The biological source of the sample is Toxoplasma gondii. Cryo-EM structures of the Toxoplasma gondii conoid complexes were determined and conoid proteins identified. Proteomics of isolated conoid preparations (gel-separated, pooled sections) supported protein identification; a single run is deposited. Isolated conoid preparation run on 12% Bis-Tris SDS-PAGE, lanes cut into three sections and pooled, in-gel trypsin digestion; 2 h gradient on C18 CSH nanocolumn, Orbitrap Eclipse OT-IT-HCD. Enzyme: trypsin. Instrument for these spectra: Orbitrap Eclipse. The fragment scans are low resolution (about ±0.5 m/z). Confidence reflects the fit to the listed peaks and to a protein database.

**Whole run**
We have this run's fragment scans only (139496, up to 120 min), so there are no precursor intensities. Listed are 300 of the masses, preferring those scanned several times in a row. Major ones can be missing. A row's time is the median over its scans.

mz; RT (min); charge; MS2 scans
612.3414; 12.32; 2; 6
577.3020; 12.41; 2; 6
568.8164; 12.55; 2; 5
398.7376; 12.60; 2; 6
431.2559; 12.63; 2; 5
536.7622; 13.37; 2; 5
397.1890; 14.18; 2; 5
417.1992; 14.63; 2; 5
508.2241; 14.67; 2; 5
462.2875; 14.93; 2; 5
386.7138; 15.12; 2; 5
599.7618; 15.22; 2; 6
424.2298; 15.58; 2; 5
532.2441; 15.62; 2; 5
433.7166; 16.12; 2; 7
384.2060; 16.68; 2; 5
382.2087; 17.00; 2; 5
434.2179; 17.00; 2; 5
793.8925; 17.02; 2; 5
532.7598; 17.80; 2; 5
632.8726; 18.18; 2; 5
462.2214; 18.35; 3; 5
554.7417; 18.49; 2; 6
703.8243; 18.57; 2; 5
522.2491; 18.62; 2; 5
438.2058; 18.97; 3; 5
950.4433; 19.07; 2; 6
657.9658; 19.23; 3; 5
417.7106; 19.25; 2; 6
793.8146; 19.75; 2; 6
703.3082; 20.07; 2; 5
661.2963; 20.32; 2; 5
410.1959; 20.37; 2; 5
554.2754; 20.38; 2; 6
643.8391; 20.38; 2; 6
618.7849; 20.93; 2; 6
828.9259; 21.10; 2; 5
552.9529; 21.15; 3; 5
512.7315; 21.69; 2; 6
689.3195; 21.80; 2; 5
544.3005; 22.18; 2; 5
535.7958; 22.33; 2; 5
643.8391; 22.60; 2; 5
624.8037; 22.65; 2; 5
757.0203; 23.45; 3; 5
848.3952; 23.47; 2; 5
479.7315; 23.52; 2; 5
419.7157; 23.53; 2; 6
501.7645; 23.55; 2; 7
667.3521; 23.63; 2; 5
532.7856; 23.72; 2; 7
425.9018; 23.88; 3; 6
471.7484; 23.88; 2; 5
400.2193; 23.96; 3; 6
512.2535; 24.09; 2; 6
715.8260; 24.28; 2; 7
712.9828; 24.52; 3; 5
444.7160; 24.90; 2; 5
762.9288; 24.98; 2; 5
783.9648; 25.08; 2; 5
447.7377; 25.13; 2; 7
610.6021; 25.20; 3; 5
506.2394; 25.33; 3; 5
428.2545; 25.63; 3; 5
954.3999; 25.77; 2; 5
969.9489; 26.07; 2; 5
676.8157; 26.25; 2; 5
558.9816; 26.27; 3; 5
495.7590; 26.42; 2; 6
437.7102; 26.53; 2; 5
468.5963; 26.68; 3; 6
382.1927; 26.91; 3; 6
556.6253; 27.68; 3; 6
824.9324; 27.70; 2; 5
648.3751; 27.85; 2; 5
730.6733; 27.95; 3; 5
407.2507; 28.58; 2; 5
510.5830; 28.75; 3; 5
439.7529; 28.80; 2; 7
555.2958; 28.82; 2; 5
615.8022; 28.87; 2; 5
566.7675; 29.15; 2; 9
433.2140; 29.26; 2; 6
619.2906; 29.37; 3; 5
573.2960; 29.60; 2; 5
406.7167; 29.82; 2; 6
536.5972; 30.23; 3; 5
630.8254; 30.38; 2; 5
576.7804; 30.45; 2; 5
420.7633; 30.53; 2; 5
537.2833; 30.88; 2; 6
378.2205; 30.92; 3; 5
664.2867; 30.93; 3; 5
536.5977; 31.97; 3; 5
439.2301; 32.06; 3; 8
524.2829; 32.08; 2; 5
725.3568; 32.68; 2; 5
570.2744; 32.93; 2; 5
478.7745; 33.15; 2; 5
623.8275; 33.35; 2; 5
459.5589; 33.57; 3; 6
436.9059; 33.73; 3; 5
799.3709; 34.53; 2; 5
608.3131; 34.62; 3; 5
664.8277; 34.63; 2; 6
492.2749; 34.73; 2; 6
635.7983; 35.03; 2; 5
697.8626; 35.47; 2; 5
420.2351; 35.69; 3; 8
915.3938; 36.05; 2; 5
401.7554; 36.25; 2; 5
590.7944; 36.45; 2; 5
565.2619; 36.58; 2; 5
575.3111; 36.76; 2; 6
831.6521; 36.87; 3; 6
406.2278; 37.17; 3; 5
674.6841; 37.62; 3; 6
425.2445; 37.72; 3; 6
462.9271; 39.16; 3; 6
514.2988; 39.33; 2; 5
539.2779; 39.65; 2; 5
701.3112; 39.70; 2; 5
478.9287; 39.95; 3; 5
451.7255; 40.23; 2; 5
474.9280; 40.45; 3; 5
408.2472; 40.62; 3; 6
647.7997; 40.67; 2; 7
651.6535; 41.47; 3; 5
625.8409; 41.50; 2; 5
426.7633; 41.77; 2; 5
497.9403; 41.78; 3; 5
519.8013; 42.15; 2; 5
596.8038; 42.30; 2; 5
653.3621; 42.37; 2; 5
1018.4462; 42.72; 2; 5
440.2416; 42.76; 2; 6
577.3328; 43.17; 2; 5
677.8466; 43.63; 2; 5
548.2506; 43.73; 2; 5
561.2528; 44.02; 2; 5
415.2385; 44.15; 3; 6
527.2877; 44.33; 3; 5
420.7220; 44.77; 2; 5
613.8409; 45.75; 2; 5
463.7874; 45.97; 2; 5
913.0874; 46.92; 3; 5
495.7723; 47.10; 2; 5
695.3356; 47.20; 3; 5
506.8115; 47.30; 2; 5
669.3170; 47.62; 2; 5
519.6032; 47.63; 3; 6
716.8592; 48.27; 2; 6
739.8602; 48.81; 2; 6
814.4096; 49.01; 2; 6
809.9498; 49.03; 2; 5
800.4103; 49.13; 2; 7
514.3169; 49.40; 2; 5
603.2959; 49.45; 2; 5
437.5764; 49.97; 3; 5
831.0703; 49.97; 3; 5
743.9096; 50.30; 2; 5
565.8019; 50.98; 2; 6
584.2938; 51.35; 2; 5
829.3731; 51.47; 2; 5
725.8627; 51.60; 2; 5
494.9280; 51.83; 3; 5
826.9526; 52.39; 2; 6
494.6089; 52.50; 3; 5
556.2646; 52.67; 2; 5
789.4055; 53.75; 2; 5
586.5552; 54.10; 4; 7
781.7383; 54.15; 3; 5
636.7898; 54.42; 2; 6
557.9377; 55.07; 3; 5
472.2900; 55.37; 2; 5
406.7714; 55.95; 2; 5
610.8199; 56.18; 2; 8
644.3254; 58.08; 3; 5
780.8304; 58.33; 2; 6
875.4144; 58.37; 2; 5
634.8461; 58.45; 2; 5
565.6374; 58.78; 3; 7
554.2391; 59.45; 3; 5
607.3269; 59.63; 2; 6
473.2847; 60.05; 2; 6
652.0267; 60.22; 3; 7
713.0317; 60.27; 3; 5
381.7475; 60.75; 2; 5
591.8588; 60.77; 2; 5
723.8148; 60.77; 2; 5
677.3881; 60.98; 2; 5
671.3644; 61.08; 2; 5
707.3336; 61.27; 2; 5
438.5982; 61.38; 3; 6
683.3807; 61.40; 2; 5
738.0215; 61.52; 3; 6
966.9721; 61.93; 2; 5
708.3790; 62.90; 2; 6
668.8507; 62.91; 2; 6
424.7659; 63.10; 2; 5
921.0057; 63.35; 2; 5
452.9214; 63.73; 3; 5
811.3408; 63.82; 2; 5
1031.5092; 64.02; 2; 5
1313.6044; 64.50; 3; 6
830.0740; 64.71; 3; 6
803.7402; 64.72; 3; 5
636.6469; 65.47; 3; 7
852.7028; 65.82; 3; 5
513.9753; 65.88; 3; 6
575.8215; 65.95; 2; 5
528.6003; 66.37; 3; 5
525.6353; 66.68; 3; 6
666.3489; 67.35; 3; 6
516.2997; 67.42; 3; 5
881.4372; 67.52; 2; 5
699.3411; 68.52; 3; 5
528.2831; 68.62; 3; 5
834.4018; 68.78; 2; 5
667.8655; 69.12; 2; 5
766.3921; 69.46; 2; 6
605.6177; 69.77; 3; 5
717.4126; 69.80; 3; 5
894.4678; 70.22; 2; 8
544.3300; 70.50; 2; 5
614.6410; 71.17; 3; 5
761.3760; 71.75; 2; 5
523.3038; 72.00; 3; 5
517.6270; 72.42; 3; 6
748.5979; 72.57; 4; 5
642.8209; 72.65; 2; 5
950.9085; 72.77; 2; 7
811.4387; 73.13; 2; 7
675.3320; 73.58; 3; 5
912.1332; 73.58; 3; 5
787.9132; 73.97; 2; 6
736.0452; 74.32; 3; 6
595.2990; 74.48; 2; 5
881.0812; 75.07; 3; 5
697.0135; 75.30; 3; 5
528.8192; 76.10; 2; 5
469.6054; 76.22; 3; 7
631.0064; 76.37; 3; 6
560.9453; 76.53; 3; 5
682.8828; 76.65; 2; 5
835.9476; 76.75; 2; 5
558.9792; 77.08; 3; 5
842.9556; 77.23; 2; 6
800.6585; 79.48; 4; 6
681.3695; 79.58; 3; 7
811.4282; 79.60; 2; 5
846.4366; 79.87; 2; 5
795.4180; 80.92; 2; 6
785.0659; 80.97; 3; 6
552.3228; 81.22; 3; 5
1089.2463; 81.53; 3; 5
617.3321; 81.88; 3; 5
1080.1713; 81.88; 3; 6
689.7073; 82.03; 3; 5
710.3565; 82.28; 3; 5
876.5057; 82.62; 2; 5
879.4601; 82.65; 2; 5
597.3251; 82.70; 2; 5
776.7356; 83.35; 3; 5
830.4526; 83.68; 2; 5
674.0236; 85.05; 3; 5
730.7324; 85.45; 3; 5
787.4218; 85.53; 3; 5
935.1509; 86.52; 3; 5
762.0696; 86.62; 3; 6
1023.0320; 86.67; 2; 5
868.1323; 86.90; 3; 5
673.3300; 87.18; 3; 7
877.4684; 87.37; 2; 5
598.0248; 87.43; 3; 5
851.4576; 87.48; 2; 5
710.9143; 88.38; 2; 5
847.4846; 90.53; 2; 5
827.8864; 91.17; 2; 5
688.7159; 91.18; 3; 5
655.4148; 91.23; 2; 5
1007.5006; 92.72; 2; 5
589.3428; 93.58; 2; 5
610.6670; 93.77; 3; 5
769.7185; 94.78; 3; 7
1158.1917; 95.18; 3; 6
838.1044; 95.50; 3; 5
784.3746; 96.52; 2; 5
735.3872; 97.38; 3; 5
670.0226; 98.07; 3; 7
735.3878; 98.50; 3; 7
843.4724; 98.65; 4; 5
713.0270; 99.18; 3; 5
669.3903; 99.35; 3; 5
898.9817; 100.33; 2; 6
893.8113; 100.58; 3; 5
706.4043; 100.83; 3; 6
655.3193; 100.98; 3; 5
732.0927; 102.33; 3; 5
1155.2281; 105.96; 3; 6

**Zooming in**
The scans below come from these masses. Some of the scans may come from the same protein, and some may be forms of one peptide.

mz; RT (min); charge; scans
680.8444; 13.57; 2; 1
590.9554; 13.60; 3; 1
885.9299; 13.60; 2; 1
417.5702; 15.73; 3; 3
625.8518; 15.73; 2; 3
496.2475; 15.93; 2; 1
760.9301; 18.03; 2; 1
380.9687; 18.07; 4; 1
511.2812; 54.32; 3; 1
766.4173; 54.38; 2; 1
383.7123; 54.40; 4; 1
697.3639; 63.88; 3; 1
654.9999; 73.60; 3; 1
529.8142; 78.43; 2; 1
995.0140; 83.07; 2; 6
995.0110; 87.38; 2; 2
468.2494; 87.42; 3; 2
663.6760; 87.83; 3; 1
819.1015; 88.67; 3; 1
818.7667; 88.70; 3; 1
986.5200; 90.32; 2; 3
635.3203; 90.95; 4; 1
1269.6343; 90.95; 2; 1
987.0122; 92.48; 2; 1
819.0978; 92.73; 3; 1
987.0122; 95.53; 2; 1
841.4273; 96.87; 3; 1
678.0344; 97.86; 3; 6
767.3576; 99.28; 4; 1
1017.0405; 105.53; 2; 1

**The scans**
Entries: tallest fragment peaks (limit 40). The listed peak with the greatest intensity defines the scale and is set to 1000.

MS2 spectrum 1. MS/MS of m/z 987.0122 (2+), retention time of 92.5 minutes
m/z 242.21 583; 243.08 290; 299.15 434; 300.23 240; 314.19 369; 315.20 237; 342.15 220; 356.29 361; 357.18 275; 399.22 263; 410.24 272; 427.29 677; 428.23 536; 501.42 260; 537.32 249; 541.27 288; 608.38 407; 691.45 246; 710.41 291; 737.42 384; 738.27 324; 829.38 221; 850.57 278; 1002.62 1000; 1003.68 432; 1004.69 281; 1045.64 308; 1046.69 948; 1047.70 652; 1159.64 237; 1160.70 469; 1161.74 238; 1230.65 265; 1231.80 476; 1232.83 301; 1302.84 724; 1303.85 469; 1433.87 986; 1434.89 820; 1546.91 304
Interpreted peaks: 1433.87: y14, 1046.69: y10, 1434.89: y14 M+1, 1302.84: y13, 427.29: b4, 1047.70: y10 M+1, 242.21: b2, 1231.80: y12, 1160.70: y11, 1303.85: y13 M+1, 608.38: y6, 737.42: y7, 356.29: b3, 1546.91: y15, 1232.83: y12 M+1, 850.57: y8, 410.24: b4-NH3, 399.22: a4, 537.32: y5, 1161.74: y11 M+1
First choice: IQNAIMAANPVLEAFGN[Deamidated]AK
Match probability: 80%
Competing matches: none found
Protein: Myosin-A (O00934), if the peptide is right

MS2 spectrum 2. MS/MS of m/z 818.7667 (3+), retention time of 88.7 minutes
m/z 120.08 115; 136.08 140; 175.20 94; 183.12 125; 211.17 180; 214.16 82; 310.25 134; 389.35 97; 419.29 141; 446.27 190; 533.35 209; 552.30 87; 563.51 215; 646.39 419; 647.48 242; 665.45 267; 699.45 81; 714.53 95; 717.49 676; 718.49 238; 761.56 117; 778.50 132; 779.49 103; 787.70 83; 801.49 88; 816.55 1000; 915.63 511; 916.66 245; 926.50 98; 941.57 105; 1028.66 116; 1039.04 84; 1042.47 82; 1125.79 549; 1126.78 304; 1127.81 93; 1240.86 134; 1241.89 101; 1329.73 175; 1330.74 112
Interpreted peaks: 816.55: y7, 717.49: y6, 1125.79: y10, 915.63: y8, 646.39: y5, 1126.78: y10 M+1, 665.45: b5 or b11 2+, 916.66: y8 M+1, 718.49: y6 M+1, 563.51: y10 2+, 533.35: y4, 1329.73: b11, 419.29: y3, 136.08: Imm-Y, 1240.86: y11, 778.50: b6, 1028.66: y9, 120.08: Imm-F, 1330.74: b11 M+1, 941.57: b7, 1241.89: y11 M+1, 175.20: y1, 1042.47: b8, 699.45: y6-H2O
First choice: FM[Oxidation]KNQIYTTADPLVVAINPFR
Match probability: 99%
Competing matches: none found
Protein: Myosin-A (O00934)

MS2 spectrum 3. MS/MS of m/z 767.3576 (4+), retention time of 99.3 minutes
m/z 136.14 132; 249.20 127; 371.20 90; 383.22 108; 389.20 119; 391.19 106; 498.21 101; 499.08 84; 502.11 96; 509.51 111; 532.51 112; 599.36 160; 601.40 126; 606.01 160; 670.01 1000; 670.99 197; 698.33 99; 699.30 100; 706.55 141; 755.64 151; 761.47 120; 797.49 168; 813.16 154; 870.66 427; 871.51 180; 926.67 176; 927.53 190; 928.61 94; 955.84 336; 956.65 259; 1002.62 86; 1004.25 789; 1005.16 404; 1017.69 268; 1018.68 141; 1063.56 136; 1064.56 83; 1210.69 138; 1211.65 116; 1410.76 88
Interpreted peaks: 670.01: y17 3+, 1004.25: y17 2+, 870.66: y14 2+, 955.84: y16 2+, 797.49: y6, 606.01: y9 2+, 813.16: y13 2+, 755.64: y12 2+, 1210.69: y9, 1063.56: y8, 136.14: Imm-Y, 249.20: a2, 601.40: b5, 761.47: b6, 1211.65: y9 M+1, 532.51: y8 2+, 698.33: y5, 1410.76: y11, 1002.62: b18 2+, 1064.56: y8 M+1
First choice: YINPLC[Carbamidomethyl]LDAPGIDDVAEFHEVC[Carbamidomethyl]ESFR
Match probability: 99%
Competing matches: none found
Protein: Myosin-A (O00934)

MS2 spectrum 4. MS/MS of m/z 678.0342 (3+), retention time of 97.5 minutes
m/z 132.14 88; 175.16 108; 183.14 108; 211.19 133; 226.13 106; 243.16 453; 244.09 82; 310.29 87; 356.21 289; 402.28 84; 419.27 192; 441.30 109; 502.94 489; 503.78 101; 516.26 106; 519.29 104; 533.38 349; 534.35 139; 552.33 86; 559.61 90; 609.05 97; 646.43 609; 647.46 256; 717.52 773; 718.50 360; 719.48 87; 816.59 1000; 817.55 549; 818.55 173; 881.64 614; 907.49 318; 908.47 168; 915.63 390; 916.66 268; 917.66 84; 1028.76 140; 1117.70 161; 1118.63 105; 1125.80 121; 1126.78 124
Compared with scan 2, the neutral mass is about 422.20 Da lighter. The peaks in common include that scan's y3, y4, y5, y6, y7, y8, y9 and y10. Shifted by that mass: that scan's b6 to 356.21 (b3 here), b7 to 519.29 (b4 here), b11 to 907.49 (b8 here).
Interpreted peaks: 816.59: y7, 717.52: y6, 646.43: y5, 817.55: y7 M+1, 502.94: b9 2+, 243.16: b2, 915.63: y8, 718.50: y6 M+1, 533.38: y4, 907.49: b8, 356.21: b3, 916.66: y8 M+1, 647.46: y5 M+1, 419.27: y3, 908.47: b8 M+1, 1117.70: b10, 1028.76: y9, 534.35: y4 M+1, 1125.80: y10, 175.16: y1, 226.13: b2-NH3, 516.26: y4-NH3, 1118.63: b10 M+1, 519.29: b4, 609.05: b11 2+, 559.61: b10 2+, 402.28: y3-NH3
First choice: NQIYTTADPLVVAINPFR
Match probability: 99%
Competing matches: none found
Protein: Myosin-A (O00934)

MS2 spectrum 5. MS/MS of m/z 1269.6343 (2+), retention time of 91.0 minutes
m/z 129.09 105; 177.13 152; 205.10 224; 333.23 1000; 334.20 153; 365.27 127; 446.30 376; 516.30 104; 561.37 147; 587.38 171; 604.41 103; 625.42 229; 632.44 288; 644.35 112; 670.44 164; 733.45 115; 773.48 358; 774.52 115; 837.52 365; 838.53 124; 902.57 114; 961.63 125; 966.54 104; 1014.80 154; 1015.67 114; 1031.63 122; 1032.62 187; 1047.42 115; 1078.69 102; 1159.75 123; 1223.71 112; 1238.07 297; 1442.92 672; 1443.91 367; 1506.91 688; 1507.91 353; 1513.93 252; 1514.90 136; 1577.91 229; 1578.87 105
Interpreted peaks: 333.23: b3, 1506.91: y13, 446.30: b4, 837.52: y7, 1507.91: y13 M+1, 632.44: b5, 625.42: y5, 1577.91: y14, 205.10: b2, 1032.62: b9, 177.13: a2, 365.27: y3, 961.63: b8, 838.53: y7 M+1, 1047.42: y18 2+, 733.45: b6, 1223.71: y10, 1578.87: y14 M+1, 966.54: y8, 604.41: a5
First choice: GFQIWTDLAPSVKEEPDLM[Oxidation]FAK
Match probability: 99%
Competing matches: none found
Protein: Myosin-A (O00934)

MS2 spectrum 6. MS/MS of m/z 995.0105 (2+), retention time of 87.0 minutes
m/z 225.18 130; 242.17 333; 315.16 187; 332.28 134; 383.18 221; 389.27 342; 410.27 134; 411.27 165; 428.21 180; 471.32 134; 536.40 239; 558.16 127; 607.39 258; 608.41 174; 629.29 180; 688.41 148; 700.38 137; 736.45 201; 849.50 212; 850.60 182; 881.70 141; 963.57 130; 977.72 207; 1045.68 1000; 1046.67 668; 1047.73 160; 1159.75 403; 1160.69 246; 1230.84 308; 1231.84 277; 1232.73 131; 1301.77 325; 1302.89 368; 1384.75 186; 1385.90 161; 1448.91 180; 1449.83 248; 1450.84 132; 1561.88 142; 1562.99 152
Interpreted peaks: 1045.68: y10, 1046.67: y10 M+1, 1159.75: y11, 389.27: y4, 242.17: b2, 1301.77: y13, 1230.84: y12, 1231.84: y12 M+1, 607.39: y6, 1160.69: y11 M+1, 536.40: y5, 849.50: y8, 736.45: y7, 315.16: y3-NH3, 428.21: b4, 1448.91: y14, 411.27: b4-NH3, 1562.99: y15 M+1, 688.41: b6, 1561.88: y15, 410.27: b4-H2O, 332.28: y3, 225.18: b2-NH3
First choice: IQN[Deamidated]AIM[Oxidation]AANPVLEAFGNAK
Match probability: 90%
Competing matches: none found
Protein: Myosin-A (O00934)

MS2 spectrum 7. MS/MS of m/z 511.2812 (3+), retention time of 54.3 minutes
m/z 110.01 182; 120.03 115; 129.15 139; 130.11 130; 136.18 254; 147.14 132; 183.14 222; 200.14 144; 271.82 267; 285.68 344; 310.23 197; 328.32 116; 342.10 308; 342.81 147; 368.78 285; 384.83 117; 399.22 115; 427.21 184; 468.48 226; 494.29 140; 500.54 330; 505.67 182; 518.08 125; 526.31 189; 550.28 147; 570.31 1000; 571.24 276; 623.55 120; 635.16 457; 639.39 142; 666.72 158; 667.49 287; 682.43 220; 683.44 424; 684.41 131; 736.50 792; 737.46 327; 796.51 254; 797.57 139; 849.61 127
Interpreted peaks: 570.31: b4, 736.50: y6, 683.44: b5, 285.68: b4 2+, 737.46: y6 M+1, 342.10: b5 2+, 368.78: y6 2+, 571.24: b4 M+1, 796.51: b6, 136.18: Imm-Y, 468.48: y11 3+, 310.23: y2, 526.31: y4, 505.67: precursor-H2O 3+, 110.01: Imm-H, 550.28: y9 2+, 639.39: y5, 129.15: y1-H2O, 797.57: b6 M+1, 147.14: y1, 684.41: b5 M+1, 849.61: y7, 120.03: Imm-F
First choice: ERFHILPLSEYK
Match probability: 98%
Competing matches: none found
Protein: Myosin-A (O00934)

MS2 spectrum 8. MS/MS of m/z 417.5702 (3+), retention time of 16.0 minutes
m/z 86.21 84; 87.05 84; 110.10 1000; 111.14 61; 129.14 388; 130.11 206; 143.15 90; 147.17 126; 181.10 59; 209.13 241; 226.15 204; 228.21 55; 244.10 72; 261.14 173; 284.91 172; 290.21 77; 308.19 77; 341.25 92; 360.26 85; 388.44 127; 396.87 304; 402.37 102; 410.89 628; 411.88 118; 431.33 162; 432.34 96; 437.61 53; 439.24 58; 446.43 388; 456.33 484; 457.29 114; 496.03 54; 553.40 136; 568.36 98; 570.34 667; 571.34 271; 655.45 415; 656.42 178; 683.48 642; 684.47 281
Interpreted peaks: 110.10: Imm-H, 570.34: b5, 683.48: b6, 410.89: b7 2+, 456.33: b4, 129.14: a1 or y1-H2O, 446.43: b8 2+, 684.47: b6 M+1, 571.34: b5 M+1, 261.14: y2, 284.91: y5 2+, 431.33: y4, 147.17: y1, 457.29: b4 M+1, 568.36: y5, 341.25: b3 or y6 2+, 360.26: y3, 86.21: Imm-L/I, 244.10: y2-NH3, 439.24: b4-NH3, 228.21: b2, 496.03: b9 2+
First choice: RALDNLHAVNK
Match probability: 99%
Competing matches: none found
Protein: Myosin-A (O00934)

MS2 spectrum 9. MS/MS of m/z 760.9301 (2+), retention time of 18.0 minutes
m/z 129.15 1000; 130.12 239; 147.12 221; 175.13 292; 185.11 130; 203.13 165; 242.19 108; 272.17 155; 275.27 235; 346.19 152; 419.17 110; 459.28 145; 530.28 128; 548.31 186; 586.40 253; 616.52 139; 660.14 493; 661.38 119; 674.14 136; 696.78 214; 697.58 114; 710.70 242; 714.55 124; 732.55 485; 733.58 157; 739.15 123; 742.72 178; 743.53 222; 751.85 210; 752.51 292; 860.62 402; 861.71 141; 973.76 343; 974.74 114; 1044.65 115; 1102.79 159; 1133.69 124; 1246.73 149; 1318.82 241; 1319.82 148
Interpreted peaks: 129.15: y1-H2O, 660.14: y12 2+, 732.55: y7, 860.62: y8, 973.76: y9, 175.13: a2, 710.70: y13 2+, 1318.82: y12, 275.27: y2, 147.12: y1, 751.85: precursor-H2O 2+, 548.31: b5, 203.13: b2, 1102.79: y10, 733.58: y7 M+1, 272.17: b3-H2O, 1246.73: b12, 1319.82: y12 M+1, 459.28: y4, 861.71: y8 M+1, 616.52: y11 2+, 185.11: b2-H2O, 530.28: b5-H2O, 1133.69: b11, 714.55: y7-H2O, 661.38: b6, 1044.65: b10-H2O, 974.74: y9 M+1, 419.17: b4
First choice: TTSEELKTATALKK
Match probability: 99%
Competing matches: none found
Protein: Myosin-A (O00934)

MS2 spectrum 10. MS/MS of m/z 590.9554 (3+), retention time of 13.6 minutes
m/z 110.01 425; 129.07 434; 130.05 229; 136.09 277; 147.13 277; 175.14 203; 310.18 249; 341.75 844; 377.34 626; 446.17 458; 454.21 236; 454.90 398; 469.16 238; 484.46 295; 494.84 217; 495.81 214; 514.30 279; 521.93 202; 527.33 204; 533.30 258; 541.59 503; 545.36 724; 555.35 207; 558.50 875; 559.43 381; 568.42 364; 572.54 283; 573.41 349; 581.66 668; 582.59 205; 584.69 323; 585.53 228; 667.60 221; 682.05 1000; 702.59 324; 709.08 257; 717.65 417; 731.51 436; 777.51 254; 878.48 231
Interpreted peaks: 682.05: b13 2+, 341.75: b6 2+, 545.36: b5 or y10 2+, 377.34: b7 2+, 446.17: b4, 731.51: b14 2+, 129.07: a1 or y1-H2O, 110.01: Imm-H, 454.90: b13 3+, 484.46: b9 2+, 147.13: y1, 136.09: Imm-Y, 310.18: y2, 527.33: b5-H2O
First choice: RSSDVHAVDHSGNVYK
Match probability: 99%
Competing matches: none found
Protein: Myosin-A (O00934)

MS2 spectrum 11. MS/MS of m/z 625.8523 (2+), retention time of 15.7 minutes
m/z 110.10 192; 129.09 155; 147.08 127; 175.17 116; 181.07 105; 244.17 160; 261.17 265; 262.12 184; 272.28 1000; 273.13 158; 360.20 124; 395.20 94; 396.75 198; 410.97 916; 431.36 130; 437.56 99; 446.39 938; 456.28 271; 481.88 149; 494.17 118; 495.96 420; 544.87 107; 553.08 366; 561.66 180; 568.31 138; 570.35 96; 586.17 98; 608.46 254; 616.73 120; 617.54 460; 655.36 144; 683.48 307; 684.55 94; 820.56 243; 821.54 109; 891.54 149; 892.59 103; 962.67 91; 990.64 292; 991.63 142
The same neutral mass as scan 8, in a different charge state and at about the same time. Shared peaks include that scan's b7 2+, b8 2+, b9 2+, y1, y2, y3, y4 and y5.
Interpreted peaks: 446.39: b8 2+, 410.97: b7 2+, 495.96: b9 2+, 553.08: b10 2+, 683.48: b6, 990.64: b9, 456.28: b4, 261.17: y2, 820.56: b7, 110.10: Imm-H, 244.17: y2-NH3, 129.09: a1 or y1-H2O, 891.54: b8, 991.63: b9 M+1, 568.31: y5, 431.36: y4, 147.08: y1, 360.20: y3, 616.73: precursor-H2O 2+, 821.54: b7 M+1, 892.59: b8 M+1, 570.35: b5, 684.55: b6 M+1, 962.67: a9
First choice: RALDNLHAVNK
Match probability: 99%
Competing matches: none found
Protein: Myosin-A (O00934)

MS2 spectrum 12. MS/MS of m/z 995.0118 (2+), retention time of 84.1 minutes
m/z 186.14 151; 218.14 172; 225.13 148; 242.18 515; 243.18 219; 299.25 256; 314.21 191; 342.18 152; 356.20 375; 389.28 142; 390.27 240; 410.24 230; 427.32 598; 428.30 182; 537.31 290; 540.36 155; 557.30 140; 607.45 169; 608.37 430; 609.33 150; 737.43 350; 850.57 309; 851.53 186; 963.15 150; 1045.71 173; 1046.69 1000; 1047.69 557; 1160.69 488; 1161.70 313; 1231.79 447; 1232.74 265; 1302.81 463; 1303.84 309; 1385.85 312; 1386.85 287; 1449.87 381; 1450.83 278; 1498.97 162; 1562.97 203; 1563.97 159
Interpreted peaks: 1046.69: y10, 427.32: b4, 1047.69: y10 M+1, 242.18: b2, 1160.69: y11, 1302.81: y13, 1231.79: y12, 608.37: y6, 1449.87: y14, 356.20: b3, 737.43: y7, 1161.70: y11 M+1, 850.57: y8, 1303.84: y13 M+1, 537.31: y5, 1450.83: y14 M+1, 1232.74: y12 M+1, 390.27: y4, 410.24: b4-NH3, 1562.97: y15, 851.53: y8 M+1, 428.30: b4 M+1, 218.14: y2, 607.45: y12-H2O 2+, 1563.97: y15 M+1, 540.36: b5, 609.33: y6 M+1, 225.13: b2-NH3
First choice: IQNAIM[Oxidation]AANPVLEAFGN[Deamidated]AK
Match probability: 95%
Competing matches: none found
Protein: Myosin-A (O00934)

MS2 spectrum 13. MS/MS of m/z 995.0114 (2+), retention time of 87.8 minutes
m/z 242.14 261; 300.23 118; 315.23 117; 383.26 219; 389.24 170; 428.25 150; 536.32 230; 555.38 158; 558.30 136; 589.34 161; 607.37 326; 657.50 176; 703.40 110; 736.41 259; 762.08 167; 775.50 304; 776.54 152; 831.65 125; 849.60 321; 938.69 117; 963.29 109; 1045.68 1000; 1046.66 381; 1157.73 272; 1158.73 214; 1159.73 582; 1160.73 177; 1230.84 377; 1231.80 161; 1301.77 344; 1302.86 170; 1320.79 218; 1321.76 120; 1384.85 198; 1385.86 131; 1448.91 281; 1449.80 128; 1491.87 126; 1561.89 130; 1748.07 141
Same precursor as scan 6. Shared peaks include scan 6's y7, y8, y10, y11, y12, y13, y14 and y15.
Interpreted peaks: 1045.68: y10, 1159.73: y11, 1046.66: y10 M+1, 1230.84: y12, 1301.77: y13, 607.37: y6, 849.60: y8, 1448.91: y14, 242.14: b2, 736.41: y7, 536.32: y5, 1160.73: y11 M+1, 389.24: y4, 1302.86: y13 M+1, 1231.80: y12 M+1, 589.34: y6-H2O, 428.25: b4, 1748.07: y17, 1561.89: y15, 1449.80: y14 M+1, 938.69: y18 2+, 315.23: y3-NH3
First choice: IQN[Deamidated]AIM[Oxidation]AANPVLEAFGNAK
Match probability: 95%
Competing matches: none found
Protein: Myosin-A (O00934)

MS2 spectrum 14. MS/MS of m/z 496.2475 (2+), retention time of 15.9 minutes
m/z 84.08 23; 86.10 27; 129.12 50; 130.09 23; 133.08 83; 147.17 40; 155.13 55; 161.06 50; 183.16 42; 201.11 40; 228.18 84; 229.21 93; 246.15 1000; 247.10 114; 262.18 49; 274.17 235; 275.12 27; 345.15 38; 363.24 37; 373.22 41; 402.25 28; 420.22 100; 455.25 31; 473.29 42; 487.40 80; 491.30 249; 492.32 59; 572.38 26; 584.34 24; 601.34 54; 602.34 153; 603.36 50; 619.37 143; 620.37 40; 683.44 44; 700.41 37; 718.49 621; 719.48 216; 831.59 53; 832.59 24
Interpreted peaks: 246.15: a2, 718.49: y7, 491.30: y5, 274.17: b2, 719.48: y7 M+1, 602.34: y6-NH3, 619.37: y6, 420.22: y4, 133.08: a1, 487.40: precursor-H2O 2+, 492.32: y5 M+1, 831.59: y8, 603.36: y6-NH3 M+1, 129.12: y1-H2O, 262.18: y2, 373.22: b3, 620.37: y6 M+1, 147.17: y1, 700.41: y7-H2O, 363.24: y3, 402.25: y4-H2O, 86.10: Imm-L/I, 572.38: b5, 832.59: y8 M+1
First choice: C[Carbamidomethyl]IVQAGTDK
Match probability: 99%
Competing matches: none found
Protein: Myosin-A (O00934)

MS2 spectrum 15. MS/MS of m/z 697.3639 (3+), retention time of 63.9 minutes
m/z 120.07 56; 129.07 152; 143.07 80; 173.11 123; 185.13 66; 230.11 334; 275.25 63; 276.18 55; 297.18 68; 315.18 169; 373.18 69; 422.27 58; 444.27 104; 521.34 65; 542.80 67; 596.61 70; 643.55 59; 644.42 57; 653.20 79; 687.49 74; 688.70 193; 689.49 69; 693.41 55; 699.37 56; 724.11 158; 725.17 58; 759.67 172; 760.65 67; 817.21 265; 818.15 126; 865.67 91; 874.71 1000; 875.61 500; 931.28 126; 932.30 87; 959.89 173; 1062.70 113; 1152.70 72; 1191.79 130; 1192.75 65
Interpreted peaks: 874.71: y16 2+, 230.11: b3, 817.21: y15 2+, 688.70: y12 2+, 959.89: y18 2+, 759.67: y14 2+, 315.18: a4, 724.11: y13 2+, 129.07: y1-H2O, 1191.79: y10, 931.28: y17 2+, 173.11: b2, 1062.70: y9, 865.67: y16-H2O 2+, 596.61: y10 2+, 1192.75: y10 M+1, 521.34: y4, 275.25: y2, 422.27: y3, 120.07: Imm-F
First choice: DGGIDDAAAIEGKNLEVFKK
Match probability: 99%
Competing matches: none found
Protein: Myosin-A (O00934)

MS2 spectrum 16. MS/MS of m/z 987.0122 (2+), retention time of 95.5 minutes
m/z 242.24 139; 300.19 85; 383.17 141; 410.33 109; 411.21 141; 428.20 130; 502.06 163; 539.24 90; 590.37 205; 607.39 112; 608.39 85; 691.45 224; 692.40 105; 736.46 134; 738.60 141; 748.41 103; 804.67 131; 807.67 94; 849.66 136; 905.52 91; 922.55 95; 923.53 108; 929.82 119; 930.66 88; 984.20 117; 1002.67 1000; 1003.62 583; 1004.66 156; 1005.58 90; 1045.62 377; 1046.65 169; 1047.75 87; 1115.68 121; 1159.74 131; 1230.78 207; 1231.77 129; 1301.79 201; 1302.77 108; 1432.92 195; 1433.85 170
Compared with scan 6, this peptide measures about 16.00 Da lighter. Shared peaks include scan 6's b4, y6, y7, y8, y10, y11, y12 and y13. Shifted by that mass: that scan's y14 to 1432.92.
Interpreted peaks: 1045.62: y10, 1230.78: y12, 590.37: y6-NH3, 1301.79: y13, 1432.92: y14, 1433.85: y14 M+1, 1046.65: y10 M+1, 411.21: b4-NH3, 242.24: b2, 849.66: y8, 736.46: y7, 1159.74: y11, 428.20: b4, 1231.77: y12 M+1, 607.39: y6, 410.33: b4-H2O, 1302.77: y13 M+1
First choice: IQN[Deamidated]AIMAANPVLEAFGNAK
Match probability: 90%
Competing matches: none found
Protein: Myosin-A (O00934)

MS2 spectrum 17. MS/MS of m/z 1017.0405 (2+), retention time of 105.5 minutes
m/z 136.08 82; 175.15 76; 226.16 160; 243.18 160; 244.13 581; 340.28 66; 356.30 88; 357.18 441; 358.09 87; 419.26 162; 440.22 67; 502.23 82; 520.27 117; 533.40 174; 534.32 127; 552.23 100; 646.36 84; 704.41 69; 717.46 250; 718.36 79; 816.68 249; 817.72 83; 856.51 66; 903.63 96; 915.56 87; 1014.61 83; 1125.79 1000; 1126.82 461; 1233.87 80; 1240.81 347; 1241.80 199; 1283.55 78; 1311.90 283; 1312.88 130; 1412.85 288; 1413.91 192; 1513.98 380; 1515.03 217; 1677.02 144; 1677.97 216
Compared with scan 4, the neutral mass is about 0.99 Da heavier. Recurring here: scan 4's y1, y3, y4, y5, y6, y7, y8 and y10.
Interpreted peaks: 1125.79: y10, 244.13: b2, 1126.82: y10 M+1, 357.18: b3, 1513.98: y14, 1240.81: y11, 1412.85: y13, 1311.90: y12, 717.46: y6, 816.68: y7, 1515.03: y14 M+1, 1241.80: y11 M+1, 1413.91: y13 M+1, 533.40: y4, 419.26: y3, 226.16: b2-H2O, 1677.02: y15, 1312.88: y12 M+1, 520.27: b4, 358.09: b3 M+1, 915.56: y8, 646.36: y5, 817.72: y7 M+1, 502.23: b4-H2O, 136.08: Imm-Y, 718.36: y6 M+1, 175.15: y1, 704.41: b6-H2O, 856.51: b16 2+, 340.28: b3-NH3
First choice: N[Deamidated]QIYTTADPLVVAINPFR
Match probability: 65%
Competing matches: NQ[Deamidated]IYTTADPLVVAINPFR, 30%
Protein: Myosin-A (O00934)

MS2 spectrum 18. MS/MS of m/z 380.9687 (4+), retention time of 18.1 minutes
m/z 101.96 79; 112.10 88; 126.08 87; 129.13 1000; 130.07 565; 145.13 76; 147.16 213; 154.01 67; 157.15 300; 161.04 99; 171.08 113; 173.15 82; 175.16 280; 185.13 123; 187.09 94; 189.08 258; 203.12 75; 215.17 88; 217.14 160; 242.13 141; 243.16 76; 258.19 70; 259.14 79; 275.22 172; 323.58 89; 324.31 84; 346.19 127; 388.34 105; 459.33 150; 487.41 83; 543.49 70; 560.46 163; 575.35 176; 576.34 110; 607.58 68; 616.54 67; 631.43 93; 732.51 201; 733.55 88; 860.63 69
The same neutral mass as scan 9, in a different charge state and at about the same time. Recurring here: scan 9's b2, y1, y2, y4, y7, y8 and y11 2+.
Interpreted peaks: 129.13: y1-H2O, 175.16: a2, 147.16: y1, 732.51: y7, 275.22: y2, 560.46: y5, 459.33: y4, 185.13: b2-H2O, 388.34: y3, 631.43: y6, 733.55: y7 M+1, 487.41: y9 2+, 203.12: b2, 258.19: y2-NH3, 860.63: y8, 607.58: y11-H2O 2+, 616.54: y11 2+
First choice: TTSEELKTATALKK
Match probability: 99%
Competing matches: none found
Protein: Myosin-A (O00934)

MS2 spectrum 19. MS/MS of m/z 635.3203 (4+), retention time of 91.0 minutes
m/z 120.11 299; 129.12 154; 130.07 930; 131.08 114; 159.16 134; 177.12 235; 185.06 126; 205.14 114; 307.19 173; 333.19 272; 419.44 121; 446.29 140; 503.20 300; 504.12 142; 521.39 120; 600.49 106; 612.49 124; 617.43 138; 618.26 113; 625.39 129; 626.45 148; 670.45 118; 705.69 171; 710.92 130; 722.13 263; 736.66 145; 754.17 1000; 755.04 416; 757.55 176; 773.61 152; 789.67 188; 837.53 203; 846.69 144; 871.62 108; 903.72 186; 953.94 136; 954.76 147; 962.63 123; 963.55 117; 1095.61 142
Same neutral mass as scan 5, at another charge and at about the same time. The peaks in common include scan 5's b2, b3, b4, y5 and y7.
Interpreted peaks: 754.17: y13 2+, 130.07: y1-NH3, 503.20: y13 3+, 120.11: Imm-F, 333.19: b3, 177.12: a2, 837.53: y7, 789.67: y14 2+, 903.72: y16 2+, 705.69: y12 2+, 129.12: y1-H2O, 1095.61: y9, 446.29: b4, 953.94: y17 2+, 159.16: Imm-W, 625.39: y5, 612.49: y10 2+, 419.44: y7 2+, 205.14: b2
First choice: GFQIWTDLAPSVKEEPDLM[Oxidation]FAK
Match probability: 99%
Competing matches: none found
Protein: Myosin-A (O00934)

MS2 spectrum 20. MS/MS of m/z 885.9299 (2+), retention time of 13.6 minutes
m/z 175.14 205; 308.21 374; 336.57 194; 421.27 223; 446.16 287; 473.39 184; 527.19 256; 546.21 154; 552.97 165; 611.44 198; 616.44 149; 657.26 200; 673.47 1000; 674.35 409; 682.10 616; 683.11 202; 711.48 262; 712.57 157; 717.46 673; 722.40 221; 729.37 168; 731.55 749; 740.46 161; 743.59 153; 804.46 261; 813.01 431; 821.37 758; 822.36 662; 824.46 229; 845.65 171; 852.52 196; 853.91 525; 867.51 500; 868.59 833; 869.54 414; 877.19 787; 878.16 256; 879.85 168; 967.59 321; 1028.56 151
Interpreted peaks: 877.19: precursor-H2O 2+, 731.55: b14 2+, 682.10: b6 or b13 2+, 813.01: b15 2+, 967.59: b9, 446.16: b4, 804.46: y7, 527.19: b5-H2O, 824.46: a8, 852.52: b8, 552.97: b10 2+
First choice: RSSDVHAVDHSGNVYK
Match probability: 90%
Competing matches: none found
Protein: Myosin-A (O00934)

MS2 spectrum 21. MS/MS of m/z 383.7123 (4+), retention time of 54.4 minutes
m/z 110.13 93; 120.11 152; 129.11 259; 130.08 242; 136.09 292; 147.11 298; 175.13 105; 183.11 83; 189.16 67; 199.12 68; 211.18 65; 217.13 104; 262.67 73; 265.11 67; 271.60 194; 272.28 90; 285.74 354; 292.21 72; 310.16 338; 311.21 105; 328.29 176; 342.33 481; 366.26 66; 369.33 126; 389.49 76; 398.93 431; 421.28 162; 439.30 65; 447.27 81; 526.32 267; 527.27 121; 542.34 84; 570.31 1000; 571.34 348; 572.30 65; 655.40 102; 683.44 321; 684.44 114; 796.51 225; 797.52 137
Same neutral mass as scan 7, at another charge and at about the same time. Recurring here: that scan's b4, b4 2+, b5, b5 2+, b6, y1, y2 and y4.
Interpreted peaks: 570.31: b4, 342.33: b5 2+, 398.93: b6 2+, 285.74: b4 2+, 571.34: b4 M+1, 310.16: y2, 683.44: b5, 147.11: y1, 136.09: Imm-Y, 526.32: y4, 129.11: y1-H2O, 796.51: b6, 421.28: y3-H2O, 120.11: Imm-F, 797.52: b6 M+1, 527.27: y4 M+1, 684.44: b5 M+1, 217.13: b3 2+, 655.40: a5, 110.13: Imm-H, 542.34: a4, 447.27: b7 2+, 292.21: y2-H2O, 439.30: y3
First choice: ERFHILPLSEYK
Match probability: 99%
Competing matches: none found
Protein: Myosin-A (O00934)

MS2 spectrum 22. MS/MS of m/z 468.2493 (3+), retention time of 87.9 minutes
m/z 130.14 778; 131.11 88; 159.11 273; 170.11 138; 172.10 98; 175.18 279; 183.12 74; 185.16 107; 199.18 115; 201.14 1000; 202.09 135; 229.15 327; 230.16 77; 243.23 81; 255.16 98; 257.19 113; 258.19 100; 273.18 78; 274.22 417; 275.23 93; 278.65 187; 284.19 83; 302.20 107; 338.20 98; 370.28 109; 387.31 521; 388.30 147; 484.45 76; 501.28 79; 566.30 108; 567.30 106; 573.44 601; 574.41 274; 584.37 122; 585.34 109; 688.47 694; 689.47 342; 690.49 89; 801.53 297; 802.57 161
Interpreted peaks: 201.14: a2, 688.47: y5, 573.44: y4, 387.31: y3, 274.22: y2, 689.47: y5 M+1, 229.15: b2, 801.53: y6, 175.18: y1, 574.41: y4 M+1, 159.11: Imm-W, 802.57: y6 M+1, 388.30: y3 M+1, 584.37: b6-H2O, 257.19: y2-NH3, 370.28: y3-NH3, 501.28: b5
First choice: DLGNTTLDWIVR
Match probability: 99%
Competing matches: none found
Protein: Myosin-A (O00934)

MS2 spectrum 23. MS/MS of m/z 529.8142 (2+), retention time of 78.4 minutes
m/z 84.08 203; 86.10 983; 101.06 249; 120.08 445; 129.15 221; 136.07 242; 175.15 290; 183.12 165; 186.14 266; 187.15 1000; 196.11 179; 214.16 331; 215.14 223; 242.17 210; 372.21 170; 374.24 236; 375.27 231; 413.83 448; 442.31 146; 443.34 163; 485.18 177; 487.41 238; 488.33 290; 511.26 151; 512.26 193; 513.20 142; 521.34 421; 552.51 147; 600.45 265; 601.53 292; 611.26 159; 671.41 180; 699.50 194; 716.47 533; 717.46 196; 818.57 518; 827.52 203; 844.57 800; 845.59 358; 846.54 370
Interpreted peaks: 187.15: a2, 86.10: Imm-L/I, 844.57: y7, 716.47: y6, 845.59: y7 M+1, 601.53: y5, 175.15: y1, 488.33: y4, 375.27: y3, 215.14: b2, 827.52: y7-NH3, 717.46: y6 M+1
First choice: TLQDLLSLR
Match probability: 99%
Competing matches: none found
Protein: Alpha-1,3-mannosyl-glycoprotein 2-beta-N-acetylglucosaminyltransferase (TGME49_266310, S8F2D0)

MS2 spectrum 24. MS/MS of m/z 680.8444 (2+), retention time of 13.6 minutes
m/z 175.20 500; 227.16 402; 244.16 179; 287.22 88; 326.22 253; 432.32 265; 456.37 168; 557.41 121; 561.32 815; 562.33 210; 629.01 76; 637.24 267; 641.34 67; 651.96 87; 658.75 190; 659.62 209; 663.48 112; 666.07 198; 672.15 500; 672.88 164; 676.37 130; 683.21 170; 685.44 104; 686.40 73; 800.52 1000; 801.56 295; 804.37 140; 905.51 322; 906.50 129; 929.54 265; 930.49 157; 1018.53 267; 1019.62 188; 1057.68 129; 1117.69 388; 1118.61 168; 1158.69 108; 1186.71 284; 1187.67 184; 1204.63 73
Interpreted peaks: 800.52: b7, 561.32: y4, 175.20: y1, 672.15: precursor-H2O 2+, 227.16: b2-NH3, 1117.69: y9, 905.51: y7, 801.56: b7 M+1, 1186.71: b10, 1018.53: y8, 432.32: y3, 929.54: b8, 326.22: b3-NH3, 562.33: y4 M+1, 1019.62: y8 M+1, 1187.67: b10 M+1, 244.16: b2, 456.37: b4, 1118.61: y9 M+1, 930.49: b8 M+1, 804.37: y6, 676.37: y5, 906.50: y7 M+1, 1057.68: b9, 557.41: b5, 1158.69: a10, 685.44: b6, 287.22: y2-NH3
First choice: SRVLTQDEQER
Match probability: 99%
Competing matches: none found
Protein: Myosin-A (O00934)

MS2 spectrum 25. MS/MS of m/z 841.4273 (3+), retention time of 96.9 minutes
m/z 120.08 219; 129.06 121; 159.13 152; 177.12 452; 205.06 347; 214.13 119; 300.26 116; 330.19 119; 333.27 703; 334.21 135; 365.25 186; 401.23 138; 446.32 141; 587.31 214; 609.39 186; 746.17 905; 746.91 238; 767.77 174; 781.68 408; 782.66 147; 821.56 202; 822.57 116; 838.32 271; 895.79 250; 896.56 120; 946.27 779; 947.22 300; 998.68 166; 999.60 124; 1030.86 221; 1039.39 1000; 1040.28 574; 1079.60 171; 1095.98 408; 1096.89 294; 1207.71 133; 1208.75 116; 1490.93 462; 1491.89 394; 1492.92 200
Relative to scan 19, the neutral mass is about 15.99 Da lighter. Recurring here: scan 19's b2, b3 and b4. Moved by the same mass, divided by the ion's charge: that scan's y5 to 609.39, y7 to 821.56, y9 to 1079.60, y13 2+ to 746.17, y14 2+ to 781.68.
Interpreted peaks: 1039.39: y18 2+, 746.17: y13 2+, 946.27: y17 2+, 333.27: b3, 1490.93: y13, 177.12: a2, 781.68: y14 2+, 1095.98: y19 2+, 1491.89: y13 M+1, 205.06: b2, 838.32: y15 2+, 895.79: y16 2+, 120.08: Imm-F, 821.56: y7, 609.39: y5, 365.25: y3, 1079.60: y9, 159.13: Imm-W, 446.32: b4, 1207.71: y10, 822.57: y7 M+1, 1208.75: y10 M+1
First choice: GFQIWTDLAPSVKEEPDLMFAK
Match probability: 99%
Competing matches: none found
Protein: Myosin-A (O00934)

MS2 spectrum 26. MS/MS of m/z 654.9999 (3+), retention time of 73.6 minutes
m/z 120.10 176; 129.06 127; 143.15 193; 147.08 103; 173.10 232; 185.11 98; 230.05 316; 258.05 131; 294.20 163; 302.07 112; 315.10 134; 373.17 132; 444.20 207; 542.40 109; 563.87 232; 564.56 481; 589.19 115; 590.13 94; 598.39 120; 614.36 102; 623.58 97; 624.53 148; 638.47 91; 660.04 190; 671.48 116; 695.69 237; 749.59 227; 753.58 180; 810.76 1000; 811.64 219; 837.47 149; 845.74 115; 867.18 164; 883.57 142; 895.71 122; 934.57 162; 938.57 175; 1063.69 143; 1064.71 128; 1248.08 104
Interpreted peaks: 810.76: y15 2+, 230.05: b3, 695.69: y13 2+, 173.10: b2, 749.59: y6, 660.04: y12 2+, 120.10: Imm-F, 867.18: y16 2+, 294.20: y2, 934.57: y8, 624.53: y11 2+, 1063.69: y9, 129.06: y1-H2O, 895.71: y17 2+, 598.39: b13-H2O 2+, 589.19: y10 2+, 147.08: y1
First choice: DGGIDDAAAIEGKNLEVFK selected as M+1
Match probability: 99%
Competing matches: none found
Protein: Myosin-A (O00934)

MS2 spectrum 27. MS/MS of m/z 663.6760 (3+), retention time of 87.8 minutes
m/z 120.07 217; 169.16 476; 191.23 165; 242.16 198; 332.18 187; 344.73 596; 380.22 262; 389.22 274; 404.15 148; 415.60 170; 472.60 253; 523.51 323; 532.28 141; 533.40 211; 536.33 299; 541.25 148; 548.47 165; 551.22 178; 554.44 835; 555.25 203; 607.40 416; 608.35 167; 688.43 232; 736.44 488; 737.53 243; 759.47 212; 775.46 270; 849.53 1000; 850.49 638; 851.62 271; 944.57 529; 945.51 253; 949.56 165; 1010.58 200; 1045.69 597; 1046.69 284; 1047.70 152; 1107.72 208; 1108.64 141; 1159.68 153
The same neutral mass as scan 6, at another charge. The peaks in common include scan 6's y3, y4, y5, y6, y7, y8, y10 and y11.
Interpreted peaks: 849.53: y8, 850.49: y8 M+1, 1045.69: y10, 344.73: b6 2+, 944.57: b9, 736.44: y7, 607.40: y6, 523.51: y10 2+, 536.33: y5, 1046.69: y10 M+1, 389.22: y4, 380.22: b7 2+, 945.51: b9 M+1, 737.53: y7 M+1, 688.43: b6, 120.07: Imm-F, 759.47: b7, 242.16: b2, 332.18: y3, 608.35: y6 M+1, 1159.68: y11, 541.25: b5
First choice: IQN[Deamidated]AIM[Oxidation]AANPVLEAFGNAK
Match probability: 95%
Competing matches: none found
Protein: Myosin-A (O00934)

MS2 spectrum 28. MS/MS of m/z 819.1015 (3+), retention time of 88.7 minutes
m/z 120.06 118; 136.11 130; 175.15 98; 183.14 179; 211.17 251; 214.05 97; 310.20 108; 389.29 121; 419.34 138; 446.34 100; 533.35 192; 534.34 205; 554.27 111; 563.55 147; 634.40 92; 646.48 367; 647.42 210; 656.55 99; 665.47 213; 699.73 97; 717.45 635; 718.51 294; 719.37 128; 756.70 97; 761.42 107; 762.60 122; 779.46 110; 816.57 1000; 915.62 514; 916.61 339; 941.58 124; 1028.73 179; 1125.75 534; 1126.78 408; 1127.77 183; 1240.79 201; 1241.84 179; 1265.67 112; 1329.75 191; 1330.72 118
Interpreted peaks: 816.57: y7, 717.45: y6, 1125.75: y10, 915.62: y8, 1126.78: y10 M+1, 646.48: y5, 916.61: y8 M+1, 718.51: y6 M+1, 665.47: b5 or b11 2+, 1240.79: y11, 533.35: y4, 1329.75: b11, 1028.73: y9, 1241.84: y11 M+1, 563.55: y10 2+, 419.34: y3, 136.11: Imm-Y, 941.58: b7, 1330.72: b11 M+1, 761.42: b6-NH3 or b13-H2O 2+, 656.55: y12 2+ or b11-H2O 2+, 175.15: y1
First choice: FM[Oxidation]KNQIYTTADPLVVAINPFR selected as M+1
Match probability: 99%
Competing matches: none found
Protein: Myosin-A (O00934)

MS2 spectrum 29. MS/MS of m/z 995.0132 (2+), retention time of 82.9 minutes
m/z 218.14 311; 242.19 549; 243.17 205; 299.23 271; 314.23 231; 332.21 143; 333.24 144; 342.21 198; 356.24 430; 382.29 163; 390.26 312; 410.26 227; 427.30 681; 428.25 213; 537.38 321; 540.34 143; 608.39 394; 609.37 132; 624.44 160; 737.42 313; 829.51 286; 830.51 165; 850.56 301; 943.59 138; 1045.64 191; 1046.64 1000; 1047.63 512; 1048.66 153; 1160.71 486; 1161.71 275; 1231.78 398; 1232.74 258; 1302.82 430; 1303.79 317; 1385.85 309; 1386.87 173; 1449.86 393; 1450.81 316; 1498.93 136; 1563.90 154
The same precursor as scan 12. The peaks in common include scan 12's y6, y7, y8, y10, y11, y12, y13 and y14.
Interpreted peaks: 1046.64: y10, 427.30: b4, 242.19: b2, 1047.63: y10 M+1, 1160.71: y11, 356.24: b3, 1302.82: y13, 1231.78: y12, 608.39: y6, 1449.86: y14, 537.38: y5, 1303.79: y13 M+1, 1450.81: y14 M+1, 737.42: y7, 390.26: y4, 218.14: y2, 850.56: y8, 829.51: b8, 1161.71: y11 M+1, 1232.74: y12 M+1, 410.26: b4-NH3, 428.25: b4 M+1, 830.51: b8 M+1, 333.24: y3, 540.34: b5, 943.59: b9, 609.37: y6 M+1
First choice: IQNAIM[Oxidation]AANPVLEAFGN[Deamidated]AK
Match probability: 95%
Competing matches: none found
Protein: Myosin-A (O00934)

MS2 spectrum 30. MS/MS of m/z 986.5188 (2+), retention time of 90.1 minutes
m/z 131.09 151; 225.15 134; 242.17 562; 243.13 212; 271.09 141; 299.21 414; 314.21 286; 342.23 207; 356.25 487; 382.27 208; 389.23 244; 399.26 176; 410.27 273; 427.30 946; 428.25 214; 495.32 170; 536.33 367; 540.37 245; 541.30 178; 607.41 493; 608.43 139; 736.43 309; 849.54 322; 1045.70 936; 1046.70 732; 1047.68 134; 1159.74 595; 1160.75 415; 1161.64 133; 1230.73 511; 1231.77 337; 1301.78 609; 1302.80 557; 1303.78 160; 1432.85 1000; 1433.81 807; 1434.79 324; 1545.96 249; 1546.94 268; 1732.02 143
Against scan 16, this peptide measures about 0.99 Da lighter. The peaks in common include scan 16's y6, y7, y8, y10, y11, y12, y13 and y14.
Interpreted peaks: 1432.85: y14, 427.30: b4, 1045.70: y10, 1433.81: y14 M+1, 1046.70: y10 M+1, 1301.78: y13, 1159.74: y11, 242.17: b2, 1302.80: y13 M+1, 1230.73: y12, 607.41: y6, 356.25: b3, 1160.75: y11 M+1, 536.33: y5, 1231.77: y12 M+1, 849.54: y8, 736.43: y7, 314.21: y3-H2O, 410.27: b4-NH3, 1546.94: y15 M+1, 1545.96: y15, 540.37: b5, 389.23: y4, 428.25: b4 M+1, 399.26: a4, 608.43: y6 M+1, 225.15: b2-NH3
First choice: IQNAIMAANPVLEAFGNAK
Match probability: 99%
Competing matches: none found
Protein: Myosin-A (O00934)

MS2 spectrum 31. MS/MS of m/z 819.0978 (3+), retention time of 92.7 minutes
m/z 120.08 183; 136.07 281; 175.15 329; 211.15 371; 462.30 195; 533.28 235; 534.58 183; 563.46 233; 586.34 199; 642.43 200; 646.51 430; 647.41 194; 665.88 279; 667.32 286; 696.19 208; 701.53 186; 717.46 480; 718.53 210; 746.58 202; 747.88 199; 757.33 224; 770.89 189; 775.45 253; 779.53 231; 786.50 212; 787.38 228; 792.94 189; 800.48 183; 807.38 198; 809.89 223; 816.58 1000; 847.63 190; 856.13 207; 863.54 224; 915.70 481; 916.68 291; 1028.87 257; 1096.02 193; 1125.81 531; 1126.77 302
Compared with scan 2, the neutral mass is about 0.99 Da heavier. Recurring here: that scan's y4, y5, y6, y7, y8, y9, y10 and y10 2+.
Interpreted peaks: 816.58: y7, 1125.81: y10, 915.70: y8, 717.46: y6, 646.51: y5, 175.15: y1, 1126.77: y10 M+1, 916.68: y8 M+1, 136.07: Imm-Y, 665.88: b11 2+, 1028.87: y9, 533.28: y4, 563.46: y10 2+, 779.53: b6, 718.53: y6 M+1, 647.41: y5 M+1, 770.89: b13 2+, 120.08: Imm-F
First choice: FM[Oxidation]KN[Deamidated]QIYTTADPLVVAINPFR
Match probability: 65%
Competing matches: FM[Oxidation]KNQ[Deamidated]IYTTADPLVVAINPFR, 20%
Protein: Myosin-A (O00934)

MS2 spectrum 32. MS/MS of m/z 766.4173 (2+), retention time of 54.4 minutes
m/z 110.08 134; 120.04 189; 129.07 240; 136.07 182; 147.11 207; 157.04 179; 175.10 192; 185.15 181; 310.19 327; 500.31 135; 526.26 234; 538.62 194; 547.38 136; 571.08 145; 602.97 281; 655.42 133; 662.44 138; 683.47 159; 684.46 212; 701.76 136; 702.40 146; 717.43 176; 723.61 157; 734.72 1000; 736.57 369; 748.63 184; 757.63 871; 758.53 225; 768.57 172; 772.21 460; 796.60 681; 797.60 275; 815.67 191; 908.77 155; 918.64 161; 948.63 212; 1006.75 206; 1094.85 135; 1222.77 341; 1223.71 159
The same neutral mass as scan 21, at another charge and at about the same time. The peaks in common include scan 21's b5, b6, y1, y2 and y4.
Interpreted peaks: 757.63: precursor-H2O 2+, 796.60: b6, 736.57: y6, 1222.77: b10, 310.19: y2, 797.60: b6 M+1, 129.07: y1-H2O, 526.26: y4, 147.11: y1, 1006.75: b8, 120.04: Imm-F, 136.07: Imm-Y, 768.57: a6, 683.47: b5, 1223.71: b10 M+1, 547.38: b9 2+, 110.08: Imm-H, 655.42: a5
First choice: ERFHILPLSEYK
Match probability: 98%
Competing matches: none found
Protein: Myosin-A (O00934)

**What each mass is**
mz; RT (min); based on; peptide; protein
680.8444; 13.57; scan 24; SRVLTQDEQER; Myosin-A (O00934)
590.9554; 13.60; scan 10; RSSDVHAVDHSGNVYK; Myosin-A (O00934)
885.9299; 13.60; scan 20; RSSDVHAVDHSGNVYK; Myosin-A (O00934)
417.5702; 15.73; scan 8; RALDNLHAVNK; Myosin-A (O00934)
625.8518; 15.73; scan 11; RALDNLHAVNK; Myosin-A (O00934)
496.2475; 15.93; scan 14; C[Carbamidomethyl]IVQAGTDK; Myosin-A (O00934)
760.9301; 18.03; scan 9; TTSEELKTATALKK; Myosin-A (O00934)
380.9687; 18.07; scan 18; TTSEELKTATALKK; Myosin-A (O00934)
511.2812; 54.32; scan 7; ERFHILPLSEYK; Myosin-A (O00934)
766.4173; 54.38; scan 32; ERFHILPLSEYK; Myosin-A (O00934)
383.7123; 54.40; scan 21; ERFHILPLSEYK; Myosin-A (O00934)
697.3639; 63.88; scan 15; DGGIDDAAAIEGKNLEVFKK; Myosin-A (O00934)
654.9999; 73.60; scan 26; DGGIDDAAAIEGKNLEVFK selected as M+1; Myosin-A (O00934)
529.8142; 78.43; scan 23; TLQDLLSLR; Alpha-1,3-mannosyl-glycoprotein 2-beta-N-acetylglucosaminyltransferase (S8F2D0)
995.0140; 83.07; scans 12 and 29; IQNAIM[Oxidation]AANPVLEAFGN[Deamidated]AK; Myosin-A (O00934)
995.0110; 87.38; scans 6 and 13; IQN[Deamidated]AIM[Oxidation]AANPVLEAFGNAK; Myosin-A (O00934)
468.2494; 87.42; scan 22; DLGNTTLDWIVR; Myosin-A (O00934)
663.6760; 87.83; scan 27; IQN[Deamidated]AIM[Oxidation]AANPVLEAFGNAK; Myosin-A (O00934)
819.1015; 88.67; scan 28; FM[Oxidation]KNQIYTTADPLVVAINPFR selected as M+1; Myosin-A (O00934)
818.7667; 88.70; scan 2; FM[Oxidation]KNQIYTTADPLVVAINPFR; Myosin-A (O00934)
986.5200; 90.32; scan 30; IQNAIMAANPVLEAFGNAK; Myosin-A (O00934)
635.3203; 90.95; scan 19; GFQIWTDLAPSVKEEPDLM[Oxidation]FAK; Myosin-A (O00934)
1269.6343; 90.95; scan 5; GFQIWTDLAPSVKEEPDLM[Oxidation]FAK; Myosin-A (O00934)
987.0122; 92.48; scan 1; IQNAIMAANPVLEAFGN[Deamidated]AK (uncertain); Myosin-A (O00934), if the peptide is right
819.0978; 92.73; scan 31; FM[Oxidation]KN[Deamidated]QIYTTADPLVVAINPFR (site uncertain); Myosin-A (O00934)
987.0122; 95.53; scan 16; IQN[Deamidated]AIMAANPVLEAFGNAK; Myosin-A (O00934)
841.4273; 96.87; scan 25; GFQIWTDLAPSVKEEPDLMFAK; Myosin-A (O00934)
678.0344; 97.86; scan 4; NQIYTTADPLVVAINPFR; Myosin-A (O00934)
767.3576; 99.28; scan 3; YINPLC[Carbamidomethyl]LDAPGIDDVAEFHEVC[Carbamidomethyl]ESFR; Myosin-A (O00934)
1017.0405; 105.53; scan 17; N[Deamidated]QIYTTADPLVVAINPFR (site uncertain); Myosin-A (O00934)

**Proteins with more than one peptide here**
- Scans 2, 3, 4, 5, 6, 7, 8, 9, 10, 11, 12, 13, 14, 15, 16, 17, 18, 19, 20, 21, 22, 24, 25, 26, 27, 28, 29, 30, 31 and 32: 14 peptides of Myosin-A (O00934). These scans cover residues 5-65, 123-155, 175-185, 222-240, 277-287, 305-342 and 374-393 of its 831 residues. Scan 1 may belong here too.